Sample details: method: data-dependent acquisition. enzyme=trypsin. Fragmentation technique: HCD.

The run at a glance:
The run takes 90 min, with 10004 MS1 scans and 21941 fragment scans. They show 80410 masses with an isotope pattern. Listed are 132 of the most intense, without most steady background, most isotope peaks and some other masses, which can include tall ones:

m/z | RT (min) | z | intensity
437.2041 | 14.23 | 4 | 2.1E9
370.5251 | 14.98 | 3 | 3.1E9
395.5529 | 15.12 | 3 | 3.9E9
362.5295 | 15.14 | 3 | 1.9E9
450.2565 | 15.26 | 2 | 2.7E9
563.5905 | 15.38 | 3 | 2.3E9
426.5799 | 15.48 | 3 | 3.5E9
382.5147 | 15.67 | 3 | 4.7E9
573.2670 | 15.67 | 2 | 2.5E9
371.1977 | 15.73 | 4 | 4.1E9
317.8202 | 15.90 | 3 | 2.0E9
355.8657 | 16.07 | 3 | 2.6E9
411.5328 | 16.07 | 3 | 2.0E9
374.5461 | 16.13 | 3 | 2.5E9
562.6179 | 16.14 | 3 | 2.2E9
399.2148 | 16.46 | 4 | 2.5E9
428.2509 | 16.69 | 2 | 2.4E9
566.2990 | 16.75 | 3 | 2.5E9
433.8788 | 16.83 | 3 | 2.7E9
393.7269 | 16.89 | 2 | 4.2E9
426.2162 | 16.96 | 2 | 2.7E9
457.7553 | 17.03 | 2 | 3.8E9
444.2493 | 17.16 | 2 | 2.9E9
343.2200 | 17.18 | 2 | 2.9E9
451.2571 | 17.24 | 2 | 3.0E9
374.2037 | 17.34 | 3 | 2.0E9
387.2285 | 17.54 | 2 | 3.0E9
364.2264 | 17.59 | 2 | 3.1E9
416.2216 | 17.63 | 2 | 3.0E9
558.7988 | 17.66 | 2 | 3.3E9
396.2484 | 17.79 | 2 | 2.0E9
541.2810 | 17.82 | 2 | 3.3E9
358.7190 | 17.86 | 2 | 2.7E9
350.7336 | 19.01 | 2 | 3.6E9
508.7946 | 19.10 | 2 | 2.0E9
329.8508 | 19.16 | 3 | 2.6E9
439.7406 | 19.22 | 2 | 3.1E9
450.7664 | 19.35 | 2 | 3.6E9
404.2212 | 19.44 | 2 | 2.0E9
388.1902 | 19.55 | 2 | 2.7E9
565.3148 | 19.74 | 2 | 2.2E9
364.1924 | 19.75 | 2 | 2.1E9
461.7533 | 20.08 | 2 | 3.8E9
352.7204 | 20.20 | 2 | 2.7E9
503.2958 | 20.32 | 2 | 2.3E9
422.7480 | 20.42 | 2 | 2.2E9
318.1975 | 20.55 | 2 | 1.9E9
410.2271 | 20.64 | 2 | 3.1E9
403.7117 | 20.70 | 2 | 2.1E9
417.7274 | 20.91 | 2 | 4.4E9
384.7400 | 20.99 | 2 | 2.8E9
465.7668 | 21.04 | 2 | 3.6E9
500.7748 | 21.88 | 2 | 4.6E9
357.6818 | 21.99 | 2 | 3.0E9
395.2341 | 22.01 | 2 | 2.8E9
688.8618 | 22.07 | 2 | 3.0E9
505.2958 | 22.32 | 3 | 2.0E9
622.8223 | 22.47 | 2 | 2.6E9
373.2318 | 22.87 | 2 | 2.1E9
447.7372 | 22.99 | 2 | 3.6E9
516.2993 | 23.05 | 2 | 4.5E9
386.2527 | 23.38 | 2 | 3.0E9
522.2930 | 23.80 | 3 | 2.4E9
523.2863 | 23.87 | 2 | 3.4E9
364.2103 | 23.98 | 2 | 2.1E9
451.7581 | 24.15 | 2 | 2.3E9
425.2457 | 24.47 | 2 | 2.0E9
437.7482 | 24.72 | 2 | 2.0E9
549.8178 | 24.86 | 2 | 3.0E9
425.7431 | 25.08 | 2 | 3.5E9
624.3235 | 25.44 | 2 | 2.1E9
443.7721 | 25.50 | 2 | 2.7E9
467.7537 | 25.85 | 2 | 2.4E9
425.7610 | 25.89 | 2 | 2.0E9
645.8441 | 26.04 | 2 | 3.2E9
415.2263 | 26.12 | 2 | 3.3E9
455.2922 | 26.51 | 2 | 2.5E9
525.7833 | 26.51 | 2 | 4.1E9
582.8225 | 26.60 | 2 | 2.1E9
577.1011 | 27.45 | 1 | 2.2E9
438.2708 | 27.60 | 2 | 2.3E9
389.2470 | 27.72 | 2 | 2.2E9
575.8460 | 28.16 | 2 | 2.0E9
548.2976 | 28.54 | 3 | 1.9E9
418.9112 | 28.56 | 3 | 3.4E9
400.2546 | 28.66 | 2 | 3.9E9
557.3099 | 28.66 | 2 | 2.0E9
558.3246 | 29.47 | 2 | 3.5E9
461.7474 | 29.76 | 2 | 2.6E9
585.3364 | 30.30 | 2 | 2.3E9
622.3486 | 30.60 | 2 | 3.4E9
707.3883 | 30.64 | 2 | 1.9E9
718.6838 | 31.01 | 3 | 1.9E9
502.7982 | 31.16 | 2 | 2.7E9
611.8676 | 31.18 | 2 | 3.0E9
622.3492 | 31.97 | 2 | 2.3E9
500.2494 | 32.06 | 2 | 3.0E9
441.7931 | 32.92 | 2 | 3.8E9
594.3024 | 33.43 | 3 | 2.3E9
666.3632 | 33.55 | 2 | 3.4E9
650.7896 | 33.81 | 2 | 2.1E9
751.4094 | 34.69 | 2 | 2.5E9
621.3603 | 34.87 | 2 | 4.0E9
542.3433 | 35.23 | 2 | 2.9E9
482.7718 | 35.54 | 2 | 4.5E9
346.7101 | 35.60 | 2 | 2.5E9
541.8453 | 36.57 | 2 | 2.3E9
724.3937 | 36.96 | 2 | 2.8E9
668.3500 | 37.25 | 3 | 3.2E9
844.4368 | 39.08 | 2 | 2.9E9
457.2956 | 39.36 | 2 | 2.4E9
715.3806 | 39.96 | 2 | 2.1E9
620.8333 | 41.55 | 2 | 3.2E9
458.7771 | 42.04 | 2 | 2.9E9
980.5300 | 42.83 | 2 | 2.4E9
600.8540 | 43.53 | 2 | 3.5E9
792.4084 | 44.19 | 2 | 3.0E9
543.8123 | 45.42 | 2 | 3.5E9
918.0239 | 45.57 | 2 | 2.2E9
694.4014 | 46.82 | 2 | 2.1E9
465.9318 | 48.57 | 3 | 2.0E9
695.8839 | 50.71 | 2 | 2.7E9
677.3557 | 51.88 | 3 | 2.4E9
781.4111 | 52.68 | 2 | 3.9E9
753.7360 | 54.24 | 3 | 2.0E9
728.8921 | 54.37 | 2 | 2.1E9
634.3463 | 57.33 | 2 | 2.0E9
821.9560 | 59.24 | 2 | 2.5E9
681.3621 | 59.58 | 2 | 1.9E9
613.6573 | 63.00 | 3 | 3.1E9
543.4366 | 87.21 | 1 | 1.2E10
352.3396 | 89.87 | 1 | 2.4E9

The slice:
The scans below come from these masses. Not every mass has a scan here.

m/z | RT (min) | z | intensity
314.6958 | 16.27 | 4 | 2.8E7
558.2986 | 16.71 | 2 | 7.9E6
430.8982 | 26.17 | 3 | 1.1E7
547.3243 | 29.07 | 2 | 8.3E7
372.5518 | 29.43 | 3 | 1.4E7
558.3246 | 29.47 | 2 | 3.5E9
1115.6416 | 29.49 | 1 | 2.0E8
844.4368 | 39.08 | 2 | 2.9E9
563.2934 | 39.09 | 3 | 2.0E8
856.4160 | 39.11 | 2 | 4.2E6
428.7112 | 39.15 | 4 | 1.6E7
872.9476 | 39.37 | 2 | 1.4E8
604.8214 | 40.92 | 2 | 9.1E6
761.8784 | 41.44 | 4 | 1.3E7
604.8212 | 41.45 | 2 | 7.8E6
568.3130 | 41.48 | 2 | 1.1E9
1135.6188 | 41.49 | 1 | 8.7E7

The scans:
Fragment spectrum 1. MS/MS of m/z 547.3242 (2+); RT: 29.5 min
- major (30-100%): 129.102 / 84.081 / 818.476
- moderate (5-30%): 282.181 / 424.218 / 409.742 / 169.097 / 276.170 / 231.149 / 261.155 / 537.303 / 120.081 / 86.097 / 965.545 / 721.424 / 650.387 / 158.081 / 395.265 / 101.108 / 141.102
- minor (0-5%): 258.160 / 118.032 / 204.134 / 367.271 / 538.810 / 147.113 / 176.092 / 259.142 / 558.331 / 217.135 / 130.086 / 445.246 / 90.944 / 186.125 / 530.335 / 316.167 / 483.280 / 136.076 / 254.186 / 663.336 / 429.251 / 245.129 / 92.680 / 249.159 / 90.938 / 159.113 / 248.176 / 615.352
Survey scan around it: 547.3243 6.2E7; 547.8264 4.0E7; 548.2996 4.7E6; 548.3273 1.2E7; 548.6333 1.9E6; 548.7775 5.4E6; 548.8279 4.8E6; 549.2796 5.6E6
Peptide: KFPAIIYGGK - very high, 99%
Identified fragments:
| m/z | ion |
|---|---|
| 147.11 | y1+ |
| 204.13 | y2+ |
| 261.16 | y3+ |
| 424.22 | y4+ |
| 537.30 | y5+ |
| 650.39 | y6+ |
| 721.42 | y7+ |
| 818.48 | y8+ |
| 409.74 | y8++ |
| 965.55 | y9+ |
| 483.28 | y9++ |
| 276.17 | b2+ |
| 129.10 | y1-H2O+ |
| 130.09 | y1-NH3+ |
| 186.13 | y2-H2O+ |
| 258.16 | b2-H2O+ |
| 259.14 | b2-NH3+ |
| 101.11 | a1+ |
| 248.18 | a2+ |
| 538.81 | p-NH3++ |
| 141.10 | internal-PA-CO |
| 169.10 | internal-PA |
| 217.14 | internal-FP-CO |
| 245.13 | internal-FP |
| 282.18 | internal-PAI |
| 316.17 | internal-FPA |
| 395.27 | internal-PAII |
| 429.25 | internal-FPAI |
| 558.33 | internal-PAIIY |
| 615.35 | internal-PAIIYG |
| 84.08 | imm. K-NH3 |
| 86.10 | imm. L/I |
| 120.08 | imm. F |
| 136.08 | imm. Y |

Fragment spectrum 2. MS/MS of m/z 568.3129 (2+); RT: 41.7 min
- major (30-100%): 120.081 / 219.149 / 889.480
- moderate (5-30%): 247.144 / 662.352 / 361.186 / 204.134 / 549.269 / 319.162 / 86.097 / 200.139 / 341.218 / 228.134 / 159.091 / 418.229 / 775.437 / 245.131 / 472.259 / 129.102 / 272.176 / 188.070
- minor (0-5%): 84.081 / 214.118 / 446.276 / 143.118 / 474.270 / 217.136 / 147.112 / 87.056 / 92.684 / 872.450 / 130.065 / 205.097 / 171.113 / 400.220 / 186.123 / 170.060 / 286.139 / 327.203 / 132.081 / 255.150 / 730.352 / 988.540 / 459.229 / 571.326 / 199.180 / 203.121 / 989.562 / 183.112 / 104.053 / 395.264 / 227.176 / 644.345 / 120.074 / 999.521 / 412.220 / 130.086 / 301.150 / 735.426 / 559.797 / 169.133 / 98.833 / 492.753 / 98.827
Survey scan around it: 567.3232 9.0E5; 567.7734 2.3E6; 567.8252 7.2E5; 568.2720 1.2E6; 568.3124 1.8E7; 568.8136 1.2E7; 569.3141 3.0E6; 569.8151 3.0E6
Peptide: FVNILMVDGK - very high, 99%
Identified fragments:
| m/z | ion |
|---|---|
| 147.11 | y1+ |
| 204.13 | y2+ |
| 319.16 | y3+ |
| 418.23 | y4+ |
| 549.27 | y5+ |
| 662.35 | y6+ |
| 775.44 | y7+ |
| 889.48 | y8+ |
| 988.54 | y9+ |
| 247.14 | b2+ |
| 361.19 | b3+ |
| 474.27 | b4+ |
| 129.10 | y1-H2O+ |
| 130.09 | y1-NH3+ |
| 186.12 | y2-H2O+ |
| 301.15 | y3-H2O+ |
| 400.22 | y4-H2O+ |
| 644.35 | y6-H2O+ |
| 872.45 | y8-NH3+ |
| 219.15 | a2+ |
| 446.28 | a4+ |
| 559.80 | p-NH3++ |
| 199.18 | internal-IL-CO |
| 200.14 | internal-NI-CO |
| 214.12 | internal-VN |
| 217.14 | internal-LM-CO |
| 227.18 | internal-IL |
| 228.13 | internal-NI |
| 245.13 | internal-LM |
| 327.20 | internal-VNI |
| 341.22 | internal-NIL |
| 459.23 | internal-LMVD |
| 472.26 | internal-NILM |
| 84.08 | imm. K-NH3 |
| 86.10 | imm. L/I |
| 87.06 | imm. N |
| 104.05 | imm. M |
| 120.08 | imm. F |

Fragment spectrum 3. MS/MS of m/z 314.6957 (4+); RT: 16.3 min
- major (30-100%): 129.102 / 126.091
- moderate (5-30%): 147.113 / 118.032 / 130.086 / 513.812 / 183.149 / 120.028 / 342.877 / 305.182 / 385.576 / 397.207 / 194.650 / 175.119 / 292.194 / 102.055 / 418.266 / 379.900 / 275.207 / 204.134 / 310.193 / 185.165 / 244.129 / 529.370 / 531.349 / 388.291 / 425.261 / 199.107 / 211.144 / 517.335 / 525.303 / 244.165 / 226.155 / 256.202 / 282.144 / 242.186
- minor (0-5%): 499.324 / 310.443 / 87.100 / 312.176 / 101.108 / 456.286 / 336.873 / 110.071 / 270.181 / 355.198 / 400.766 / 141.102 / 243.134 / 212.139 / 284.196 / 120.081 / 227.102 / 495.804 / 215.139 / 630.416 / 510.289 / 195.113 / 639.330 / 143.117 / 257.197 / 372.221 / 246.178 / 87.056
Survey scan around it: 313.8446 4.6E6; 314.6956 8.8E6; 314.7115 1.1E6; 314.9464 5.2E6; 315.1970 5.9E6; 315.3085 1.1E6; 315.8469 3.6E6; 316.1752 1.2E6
Peptide: TKPEK(ac)LELKK - low, 45%; else TKPEK(ac)IEIKK - low, 45%
Identified fragments for the first candidate:
| m/z | ion |
|---|---|
| 147.11 | y1+ |
| 275.21 | y2+ |
| 388.29 | y3+ |
| 194.65 | y3++ |
| 517.34 | y4+ |
| 630.42 | y5+ |
| 400.77 | y6++ |
| 513.81 | y8++ |
| 342.88 | y8+++ |
| 385.58 | y9+++ |
| 129.10 | y1-H2O+ |
| 130.09 | y1-NH3+ |
| 257.20 | y2-H2O+ |
| 499.32 | y4-H2O+ |
| 456.29 | y7-H2O++ |
| 212.14 | b2-H2O+ |
| 310.19 | p-H2O++++ |
| 355.20 | internal-KPE |
| 397.21 | internal-PEK(ac) |
| 510.29 | internal-PEK(ac)L |
| 525.30 | internal-KPEK(ac) |
| 639.33 | internal-PEK(ac)LE |
| 101.11 | imm. K |
| 102.06 | imm. E |
| 126.09 | imm. K(ac)-NH3 |
| 143.12 | imm. K(ac) |
| 310.44 | p-H2O++++ iso1 |

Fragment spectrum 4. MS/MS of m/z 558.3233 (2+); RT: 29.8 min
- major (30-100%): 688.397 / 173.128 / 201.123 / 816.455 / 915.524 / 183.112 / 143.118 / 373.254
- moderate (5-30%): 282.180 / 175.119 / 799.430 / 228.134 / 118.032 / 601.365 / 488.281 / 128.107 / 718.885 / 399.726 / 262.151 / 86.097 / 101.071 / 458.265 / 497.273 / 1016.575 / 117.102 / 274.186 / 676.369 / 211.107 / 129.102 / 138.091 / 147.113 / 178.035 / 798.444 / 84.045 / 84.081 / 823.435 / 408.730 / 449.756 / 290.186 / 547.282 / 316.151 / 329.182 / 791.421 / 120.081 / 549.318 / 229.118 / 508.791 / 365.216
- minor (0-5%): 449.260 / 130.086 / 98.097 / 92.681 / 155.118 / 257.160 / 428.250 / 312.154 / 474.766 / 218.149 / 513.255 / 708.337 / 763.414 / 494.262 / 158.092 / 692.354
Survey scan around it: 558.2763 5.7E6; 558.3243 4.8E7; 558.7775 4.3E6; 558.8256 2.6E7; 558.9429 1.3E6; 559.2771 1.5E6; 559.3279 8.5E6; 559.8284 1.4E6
Peptide: VTVQSLDVVR - very high, 99%
Identified fragments:
| m/z | ion |
|---|---|
| 175.12 | y1+ |
| 274.19 | y2+ |
| 373.25 | y3+ |
| 488.28 | y4+ |
| 601.37 | y5+ |
| 688.40 | y6+ |
| 816.46 | y7+ |
| 408.73 | y7++ |
| 915.52 | y8+ |
| 458.27 | y8++ |
| 1016.58 | y9+ |
| 508.79 | y9++ |
| 201.12 | b2+ |
| 428.25 | b4+ |
| 158.09 | y1-NH3+ |
| 257.16 | y2-NH3+ |
| 798.44 | y7-H2O+ |
| 799.43 | y7-NH3+ |
| 399.73 | y7-H2O++ |
| 449.26 | y8-H2O++ |
| 449.76 | y8-NH3++ |
| 183.11 | b2-H2O+ |
| 282.18 | b3-H2O+ |
| 497.27 | b5-H2O+ |
| 173.13 | a2+ |
| 549.32 | p-H2O++ |
| 228.13 | internal-VQ |
| 229.12 | internal-LD |
| 316.15 | internal-SLD |
| 329.18 | internal-TVQ |
| 84.05 | imm. Q-NH3 |
| 86.10 | imm. L/I |
| 101.07 | imm. Q |

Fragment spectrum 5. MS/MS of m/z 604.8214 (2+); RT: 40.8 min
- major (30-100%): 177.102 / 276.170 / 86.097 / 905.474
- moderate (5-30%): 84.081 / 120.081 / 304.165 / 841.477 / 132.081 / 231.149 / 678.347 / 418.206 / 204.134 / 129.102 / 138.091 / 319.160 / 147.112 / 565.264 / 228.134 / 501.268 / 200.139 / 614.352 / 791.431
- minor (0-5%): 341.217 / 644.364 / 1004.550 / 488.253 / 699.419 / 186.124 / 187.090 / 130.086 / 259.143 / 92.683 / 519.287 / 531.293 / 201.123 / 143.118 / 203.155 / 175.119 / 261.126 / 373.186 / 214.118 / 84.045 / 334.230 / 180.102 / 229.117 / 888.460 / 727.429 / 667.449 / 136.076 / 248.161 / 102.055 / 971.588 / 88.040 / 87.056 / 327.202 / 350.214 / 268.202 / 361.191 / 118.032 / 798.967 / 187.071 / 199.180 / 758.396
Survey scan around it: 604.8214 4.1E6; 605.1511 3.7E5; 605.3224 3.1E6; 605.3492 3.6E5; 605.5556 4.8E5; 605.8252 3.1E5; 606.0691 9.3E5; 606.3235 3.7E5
Relative to scan 2, this peptide measures about 73.02 Da heavier. Shared peaks include scan 2's y1+, y2+ and y3+.
Peptide: (cam)-FVNILM(ox)VDGK - high, 85%
Identified fragments:
| m/z | ion |
|---|---|
| 147.11 | y1+ |
| 204.13 | y2+ |
| 319.16 | y3+ |
| 565.26 | y5+ |
| 678.35 | y6+ |
| 791.43 | y7+ |
| 905.47 | y8+ |
| 1004.55 | y9+ |
| 304.17 | b2+ |
| 418.21 | b3+ |
| 531.29 | b4+ |
| 129.10 | y1-H2O+ |
| 130.09 | y1-NH3+ |
| 186.12 | y2-H2O+ |
| 501.27 | y5-CH4SO+ |
| 614.35 | y6-CH4SO+ |
| 727.43 | y7-CH4SO+ |
| 841.48 | y8-CH4SO+ |
| 177.10 | a1+ |
| 276.17 | a2+ |
| 200.14 | internal-NI-CO |
| 214.12 | internal-VN |
| 228.13 | internal-NI |
| 261.13 | internal-LM(ox) |
| 327.20 | internal-VNI |
| 341.22 | internal-NIL |
| 488.25 | internal-NILM(ox) |
| 84.08 | imm. K-NH3 |
| 86.10 | imm. L/I |
| 87.06 | imm. N |
| 88.04 | imm. D |
| 120.08 | imm. F |

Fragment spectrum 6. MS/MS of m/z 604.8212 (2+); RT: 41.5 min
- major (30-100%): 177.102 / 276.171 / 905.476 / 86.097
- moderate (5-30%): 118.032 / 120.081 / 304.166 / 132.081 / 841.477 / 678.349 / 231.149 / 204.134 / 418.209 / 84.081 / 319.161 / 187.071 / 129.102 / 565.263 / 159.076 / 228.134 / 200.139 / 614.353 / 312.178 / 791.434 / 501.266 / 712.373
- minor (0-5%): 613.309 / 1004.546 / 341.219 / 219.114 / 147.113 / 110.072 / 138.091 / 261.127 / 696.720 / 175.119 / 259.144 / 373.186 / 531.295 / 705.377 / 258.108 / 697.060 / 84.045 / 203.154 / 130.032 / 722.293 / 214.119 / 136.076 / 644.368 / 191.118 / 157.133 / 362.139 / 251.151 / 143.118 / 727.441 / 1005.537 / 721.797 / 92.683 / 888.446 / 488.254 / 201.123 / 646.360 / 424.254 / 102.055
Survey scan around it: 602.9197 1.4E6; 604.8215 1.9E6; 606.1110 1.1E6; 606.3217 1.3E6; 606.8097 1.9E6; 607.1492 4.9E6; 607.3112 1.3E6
Same precursor as scan 5. Recurring here: scan 5's y1+, y2+, y3+, y5+, y6+, y7+, y8+ and y9+.
Peptide: (cam)-FVNILM(ox)VDGK - high, 85%
Identified fragments:
| m/z | ion |
|---|---|
| 147.11 | y1+ |
| 204.13 | y2+ |
| 319.16 | y3+ |
| 565.26 | y5+ |
| 678.35 | y6+ |
| 791.43 | y7+ |
| 905.48 | y8+ |
| 1004.55 | y9+ |
| 304.17 | b2+ |
| 418.21 | b3+ |
| 531.30 | b4+ |
| 129.10 | y1-H2O+ |
| 501.27 | y5-CH4SO+ |
| 614.35 | y6-CH4SO+ |
| 841.48 | y8-CH4SO+ |
| 888.45 | y8-NH3+ |
| 177.10 | a1+ |
| 276.17 | a2+ |
| 200.14 | internal-NI-CO |
| 214.12 | internal-VN |
| 228.13 | internal-NI |
| 261.13 | internal-LM(ox) |
| 341.22 | internal-NIL |
| 362.14 | internal-M(ox)VD |
| 488.25 | internal-NILM(ox) |
| 84.08 | imm. K-NH3 |
| 86.10 | imm. L/I |
| 120.08 | imm. F |

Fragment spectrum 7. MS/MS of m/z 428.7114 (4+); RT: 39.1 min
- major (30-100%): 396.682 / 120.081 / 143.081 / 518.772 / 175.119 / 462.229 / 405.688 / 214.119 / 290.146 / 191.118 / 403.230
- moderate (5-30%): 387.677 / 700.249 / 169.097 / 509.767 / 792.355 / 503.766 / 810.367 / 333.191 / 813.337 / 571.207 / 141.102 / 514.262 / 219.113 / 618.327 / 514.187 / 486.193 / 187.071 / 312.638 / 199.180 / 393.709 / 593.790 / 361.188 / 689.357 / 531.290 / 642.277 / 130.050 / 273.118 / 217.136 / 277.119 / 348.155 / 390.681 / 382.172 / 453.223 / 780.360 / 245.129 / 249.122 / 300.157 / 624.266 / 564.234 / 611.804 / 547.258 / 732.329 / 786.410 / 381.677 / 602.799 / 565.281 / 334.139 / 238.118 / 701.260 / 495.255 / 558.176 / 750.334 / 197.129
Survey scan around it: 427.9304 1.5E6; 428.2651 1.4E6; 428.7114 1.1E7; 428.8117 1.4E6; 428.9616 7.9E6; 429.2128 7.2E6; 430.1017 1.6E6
Peptide: AAAFEGELIPASQIDR with an aluminium ion in place of three protons (+23.958 Da) (unlocalised) - high, 90%
Identified fragments:
| m/z | ion |
|---|---|
| 175.12 | y1+ |
| 290.15 | y2+ |
| 403.23 | y3+ |
| 531.29 | y4+ |
| 689.36 | y6+ |
| 786.41 | y7+ |
| 393.71 | y7++ |
| 611.80 | y11++ |
| 143.08 | b2+ |
| 214.12 | b3+ |
| 361.19 | b4+ |
| 700.25 | b7+ |
| 813.34 | b8+ |
| 273.12 | y2-NH3+ |
| 514.26 | y4-NH3+ |
| 602.80 | y11-H2O++ |
| 333.19 | a4+ |
| 334.14 | internal-FEG |
| 348.16 | internal-AFE |
| 120.08 | imm. F |

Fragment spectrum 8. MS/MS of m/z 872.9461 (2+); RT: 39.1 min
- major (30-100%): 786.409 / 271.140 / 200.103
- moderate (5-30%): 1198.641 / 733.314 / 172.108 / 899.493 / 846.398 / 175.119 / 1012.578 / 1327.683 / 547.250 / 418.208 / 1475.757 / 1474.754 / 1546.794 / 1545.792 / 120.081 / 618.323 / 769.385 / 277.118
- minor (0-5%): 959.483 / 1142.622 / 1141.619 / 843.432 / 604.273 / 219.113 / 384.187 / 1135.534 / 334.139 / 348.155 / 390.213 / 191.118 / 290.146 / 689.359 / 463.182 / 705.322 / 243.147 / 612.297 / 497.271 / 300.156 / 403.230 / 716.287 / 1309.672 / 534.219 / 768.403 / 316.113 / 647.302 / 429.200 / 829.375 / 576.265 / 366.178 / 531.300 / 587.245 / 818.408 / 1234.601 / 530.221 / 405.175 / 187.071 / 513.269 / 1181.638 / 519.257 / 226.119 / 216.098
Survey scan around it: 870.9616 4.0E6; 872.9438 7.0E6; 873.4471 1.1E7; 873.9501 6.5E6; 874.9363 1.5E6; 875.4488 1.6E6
Relative to scan 7, the neutral mass is about 33.06 Da heavier. Recurring here: scan 7's y1+, y2+, y3+, y6+ and y7+. Shifted by that mass: that scan's b7+ to 733.31, b8+ to 846.40.
Peptide: (cam)-AAAFEGELIPASQIDR - moderate, 70%
Identified fragments:
| m/z | ion |
|---|---|
| 175.12 | y1+ |
| 290.15 | y2+ |
| 403.23 | y3+ |
| 618.32 | y5+ |
| 689.36 | y6+ |
| 786.41 | y7+ |
| 899.49 | y8+ |
| 1012.58 | y9+ |
| 1141.62 | y10+ |
| 1198.64 | y11+ |
| 1327.68 | y12+ |
| 1474.75 | y13+ |
| 1545.79 | y14+ |
| 200.10 | b2+ |
| 271.14 | b3+ |
| 418.21 | b4+ |
| 547.25 | b5+ |
| 604.27 | b6+ |
| 733.31 | b7+ |
| 846.40 | b8+ |
| 959.48 | b9+ |
| 768.40 | y7-H2O+ |
| 769.39 | y7-NH3+ |
| 1309.67 | y12-H2O+ |
| 172.11 | a2+ |
| 243.15 | a3+ |
| 390.21 | a4+ |
| 519.26 | a5+ |
| 705.32 | a7+ |
| 818.41 | a8+ |
| 187.07 | internal-EG |
| 191.12 | internal-AF-CO |
| 216.10 | internal-SQ |
| 219.11 | internal-AF |
| 277.12 | internal-FE |
| 300.16 | internal-GEL |
| 316.11 | internal-EGE |
| 334.14 | internal-FEG |
| 348.16 | internal-AFE |
| 384.19 | internal-PASQ |
| 405.18 | internal-AFEG |
| 429.20 | internal-EGEL |
| 463.18 | internal-FEGE |
| 497.27 | internal-PASQI |
| 612.30 | internal-PASQID |
| 120.08 | imm. F |
| 1142.62 | y10+ iso1 |
| 1475.76 | y13+ iso1 |
| 1546.79 | y14+ iso1 |

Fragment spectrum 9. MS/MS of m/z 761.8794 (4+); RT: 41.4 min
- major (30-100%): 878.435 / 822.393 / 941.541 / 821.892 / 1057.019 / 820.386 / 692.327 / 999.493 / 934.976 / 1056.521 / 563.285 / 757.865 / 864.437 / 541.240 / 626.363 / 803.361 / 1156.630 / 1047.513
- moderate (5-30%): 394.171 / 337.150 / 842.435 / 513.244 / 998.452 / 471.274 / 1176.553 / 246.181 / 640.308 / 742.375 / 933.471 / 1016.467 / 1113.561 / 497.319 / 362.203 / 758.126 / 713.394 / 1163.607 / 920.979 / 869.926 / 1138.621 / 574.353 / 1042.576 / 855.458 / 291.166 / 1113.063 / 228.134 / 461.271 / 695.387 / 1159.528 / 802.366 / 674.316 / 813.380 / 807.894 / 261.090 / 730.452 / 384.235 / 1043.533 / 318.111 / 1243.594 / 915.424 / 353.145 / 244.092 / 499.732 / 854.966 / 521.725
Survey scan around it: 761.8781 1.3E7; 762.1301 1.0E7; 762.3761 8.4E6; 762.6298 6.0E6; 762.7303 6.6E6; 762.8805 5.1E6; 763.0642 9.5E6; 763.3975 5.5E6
Peptide: (cam)-RAVIESENSAERDQLLENLQEGMEVK - moderate, 65%
Identified fragments:
| m/z | ion |
|---|---|
| 246.18 | y2+ |
| 563.29 | y5+ |
| 692.33 | y6+ |
| 820.39 | y7+ |
| 933.47 | y8+ |
| 1047.51 | y9+ |
| 1176.55 | y10+ |
| 384.24 | b3+ |
| 497.32 | b4+ |
| 626.36 | b5+ |
| 713.39 | b6+ |
| 842.44 | b7+ |
| 1243.59 | b11+ |
| 757.87 | b13++ |
| 821.89 | b14++ |
| 878.44 | b15++ |
| 934.98 | b16++ |
| 999.49 | b17++ |
| 1056.52 | b18++ |
| 1113.06 | b19++ |
| 742.38 | b19+++ |
| 674.32 | y6-H2O+ |
| 803.36 | y7-NH3+ |
| 1159.53 | y10-NH3+ |
| 695.39 | b6-H2O+ |
| 813.38 | b14-NH3++ |
| 869.93 | b15-NH3++ |
| 228.13 | internal-NL |
| 244.09 | internal-EN |
| 261.09 | internal-ME |
| 318.11 | internal-EGM |
| 822.39 | b14++ iso1 |
| 1057.02 | b18++ iso1 |
| 1113.56 | b19++ iso1 |

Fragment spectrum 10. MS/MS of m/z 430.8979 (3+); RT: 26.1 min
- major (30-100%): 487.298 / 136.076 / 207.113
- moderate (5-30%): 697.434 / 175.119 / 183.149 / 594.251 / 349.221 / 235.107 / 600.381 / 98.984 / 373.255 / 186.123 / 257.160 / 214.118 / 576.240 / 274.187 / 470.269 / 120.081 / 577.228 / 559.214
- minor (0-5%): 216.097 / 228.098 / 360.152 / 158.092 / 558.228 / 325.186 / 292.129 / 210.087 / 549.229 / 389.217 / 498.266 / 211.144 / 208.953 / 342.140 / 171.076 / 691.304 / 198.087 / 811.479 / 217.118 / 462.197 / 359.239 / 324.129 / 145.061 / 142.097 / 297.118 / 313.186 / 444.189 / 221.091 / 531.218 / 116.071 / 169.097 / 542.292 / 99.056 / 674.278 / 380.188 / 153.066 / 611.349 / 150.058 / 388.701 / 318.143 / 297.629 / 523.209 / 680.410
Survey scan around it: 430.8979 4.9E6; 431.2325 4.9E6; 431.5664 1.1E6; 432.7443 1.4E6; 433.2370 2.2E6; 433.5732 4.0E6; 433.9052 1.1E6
Peptide: AYGSTNPINVVR - very high, 99%
Identified fragments:
| m/z | ion |
|---|---|
| 175.12 | y1+ |
| 274.19 | y2+ |
| 373.26 | y3+ |
| 487.30 | y4+ |
| 600.38 | y5+ |
| 697.43 | y6+ |
| 349.22 | y6++ |
| 811.48 | y7+ |
| 235.11 | b2+ |
| 292.13 | b3+ |
| 594.25 | b6+ |
| 691.30 | b7+ |
| 158.09 | y1-NH3+ |
| 257.16 | y2-NH3+ |
| 470.27 | y4-NH3+ |
| 680.41 | y6-NH3+ |
| 462.20 | b5-H2O+ |
| 576.24 | b6-H2O+ |
| 577.23 | b6-NH3+ |
| 674.28 | b7-NH3+ |
| 207.11 | a2+ |
| 145.06 | internal-GS |
| 183.15 | internal-PI-CO |
| 186.12 | internal-NV-CO |
| 198.09 | internal-TN-H2O |
| 211.14 | internal-PI |
| 214.12 | internal-NV |
| 216.10 | internal-TN |
| 221.09 | internal-YG |
| 313.19 | internal-NVV |
| 325.19 | internal-NPI |
| 360.15 | internal-GSTN |
| 136.08 | imm. Y |

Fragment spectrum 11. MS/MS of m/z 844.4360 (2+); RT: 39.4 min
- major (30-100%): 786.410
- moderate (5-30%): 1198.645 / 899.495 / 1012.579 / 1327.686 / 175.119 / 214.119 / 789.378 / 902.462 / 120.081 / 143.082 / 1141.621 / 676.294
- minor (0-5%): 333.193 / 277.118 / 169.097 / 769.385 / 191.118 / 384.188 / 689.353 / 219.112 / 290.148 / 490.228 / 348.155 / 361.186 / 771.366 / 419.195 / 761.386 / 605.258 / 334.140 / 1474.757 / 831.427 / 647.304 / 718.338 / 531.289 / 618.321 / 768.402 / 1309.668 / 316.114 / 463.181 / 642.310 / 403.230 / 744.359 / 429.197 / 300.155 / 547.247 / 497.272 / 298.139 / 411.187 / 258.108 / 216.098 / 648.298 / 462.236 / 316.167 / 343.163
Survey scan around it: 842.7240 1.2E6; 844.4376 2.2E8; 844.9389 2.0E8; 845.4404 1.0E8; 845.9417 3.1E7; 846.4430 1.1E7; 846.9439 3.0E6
Against scan 7, the neutral mass is about 23.96 Da lighter. The peaks in common include scan 7's b3+, b4+, y1+, y2+, y3+, y4+, y6+ and y7+. Moved by the same mass: scan 7's b7+ to 676.29, b8+ to 789.38.
Peptide: AAAFEGELIPASQIDR - very high, 99%
Identified fragments:
| m/z | ion |
|---|---|
| 175.12 | y1+ |
| 290.15 | y2+ |
| 403.23 | y3+ |
| 531.29 | y4+ |
| 618.32 | y5+ |
| 689.35 | y6+ |
| 786.41 | y7+ |
| 899.50 | y8+ |
| 1012.58 | y9+ |
| 1141.62 | y10+ |
| 1198.65 | y11+ |
| 1327.69 | y12+ |
| 1474.76 | y13+ |
| 143.08 | b2+ |
| 214.12 | b3+ |
| 361.19 | b4+ |
| 490.23 | b5+ |
| 547.25 | b6+ |
| 676.29 | b7+ |
| 789.38 | b8+ |
| 902.46 | b9+ |
| 768.40 | y7-H2O+ |
| 769.39 | y7-NH3+ |
| 1309.67 | y12-H2O+ |
| 771.37 | b8-H2O+ |
| 333.19 | a4+ |
| 462.24 | a5+ |
| 648.30 | a7+ |
| 761.39 | a8+ |
| 169.10 | internal-PA |
| 191.12 | internal-AF-CO |
| 216.10 | internal-SQ |
| 219.11 | internal-AF |
| 277.12 | internal-FE |
| 300.16 | internal-GEL |
| 316.11 | internal-EGE |
| 334.14 | internal-FEG |
| 348.16 | internal-AFE |
| 384.19 | internal-PASQ |
| 419.20 | internal-AAFE |
| 429.20 | internal-EGEL |
| 463.18 | internal-FEGE |
| 497.27 | internal-PASQI |
| 120.08 | imm. F |

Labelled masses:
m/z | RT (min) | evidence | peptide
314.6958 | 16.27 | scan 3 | TKPEK(ac)LELKK (I or L uncertain)
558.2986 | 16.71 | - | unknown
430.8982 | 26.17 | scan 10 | AYGSTNPINVVR
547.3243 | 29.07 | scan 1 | KFPAIIYGGK
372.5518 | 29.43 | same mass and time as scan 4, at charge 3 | VTVQSLDVVR
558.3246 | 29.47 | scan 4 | VTVQSLDVVR
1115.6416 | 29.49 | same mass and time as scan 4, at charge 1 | VTVQSLDVVR
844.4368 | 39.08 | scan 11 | AAAFEGELIPASQIDR
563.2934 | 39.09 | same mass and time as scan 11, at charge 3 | AAAFEGELIPASQIDR
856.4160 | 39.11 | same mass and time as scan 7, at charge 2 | AAAFEGELIPASQIDR with an aluminium ion in place of three protons (+23.958 Da) (unlocalised)
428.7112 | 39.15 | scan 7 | AAAFEGELIPASQIDR with an aluminium ion in place of three protons (+23.958 Da); the site is not settled
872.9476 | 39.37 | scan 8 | (cam)-AAAFEGELIPASQIDR (uncertain)
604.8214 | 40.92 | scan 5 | (cam)-FVNILM(ox)VDGK
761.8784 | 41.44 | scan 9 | (cam)-RAVIESENSAERDQLLENLQEGMEVK (uncertain)
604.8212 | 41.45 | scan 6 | (cam)-FVNILM(ox)VDGK
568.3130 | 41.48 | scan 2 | FVNILMVDGK
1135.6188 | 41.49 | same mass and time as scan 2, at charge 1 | FVNILMVDGK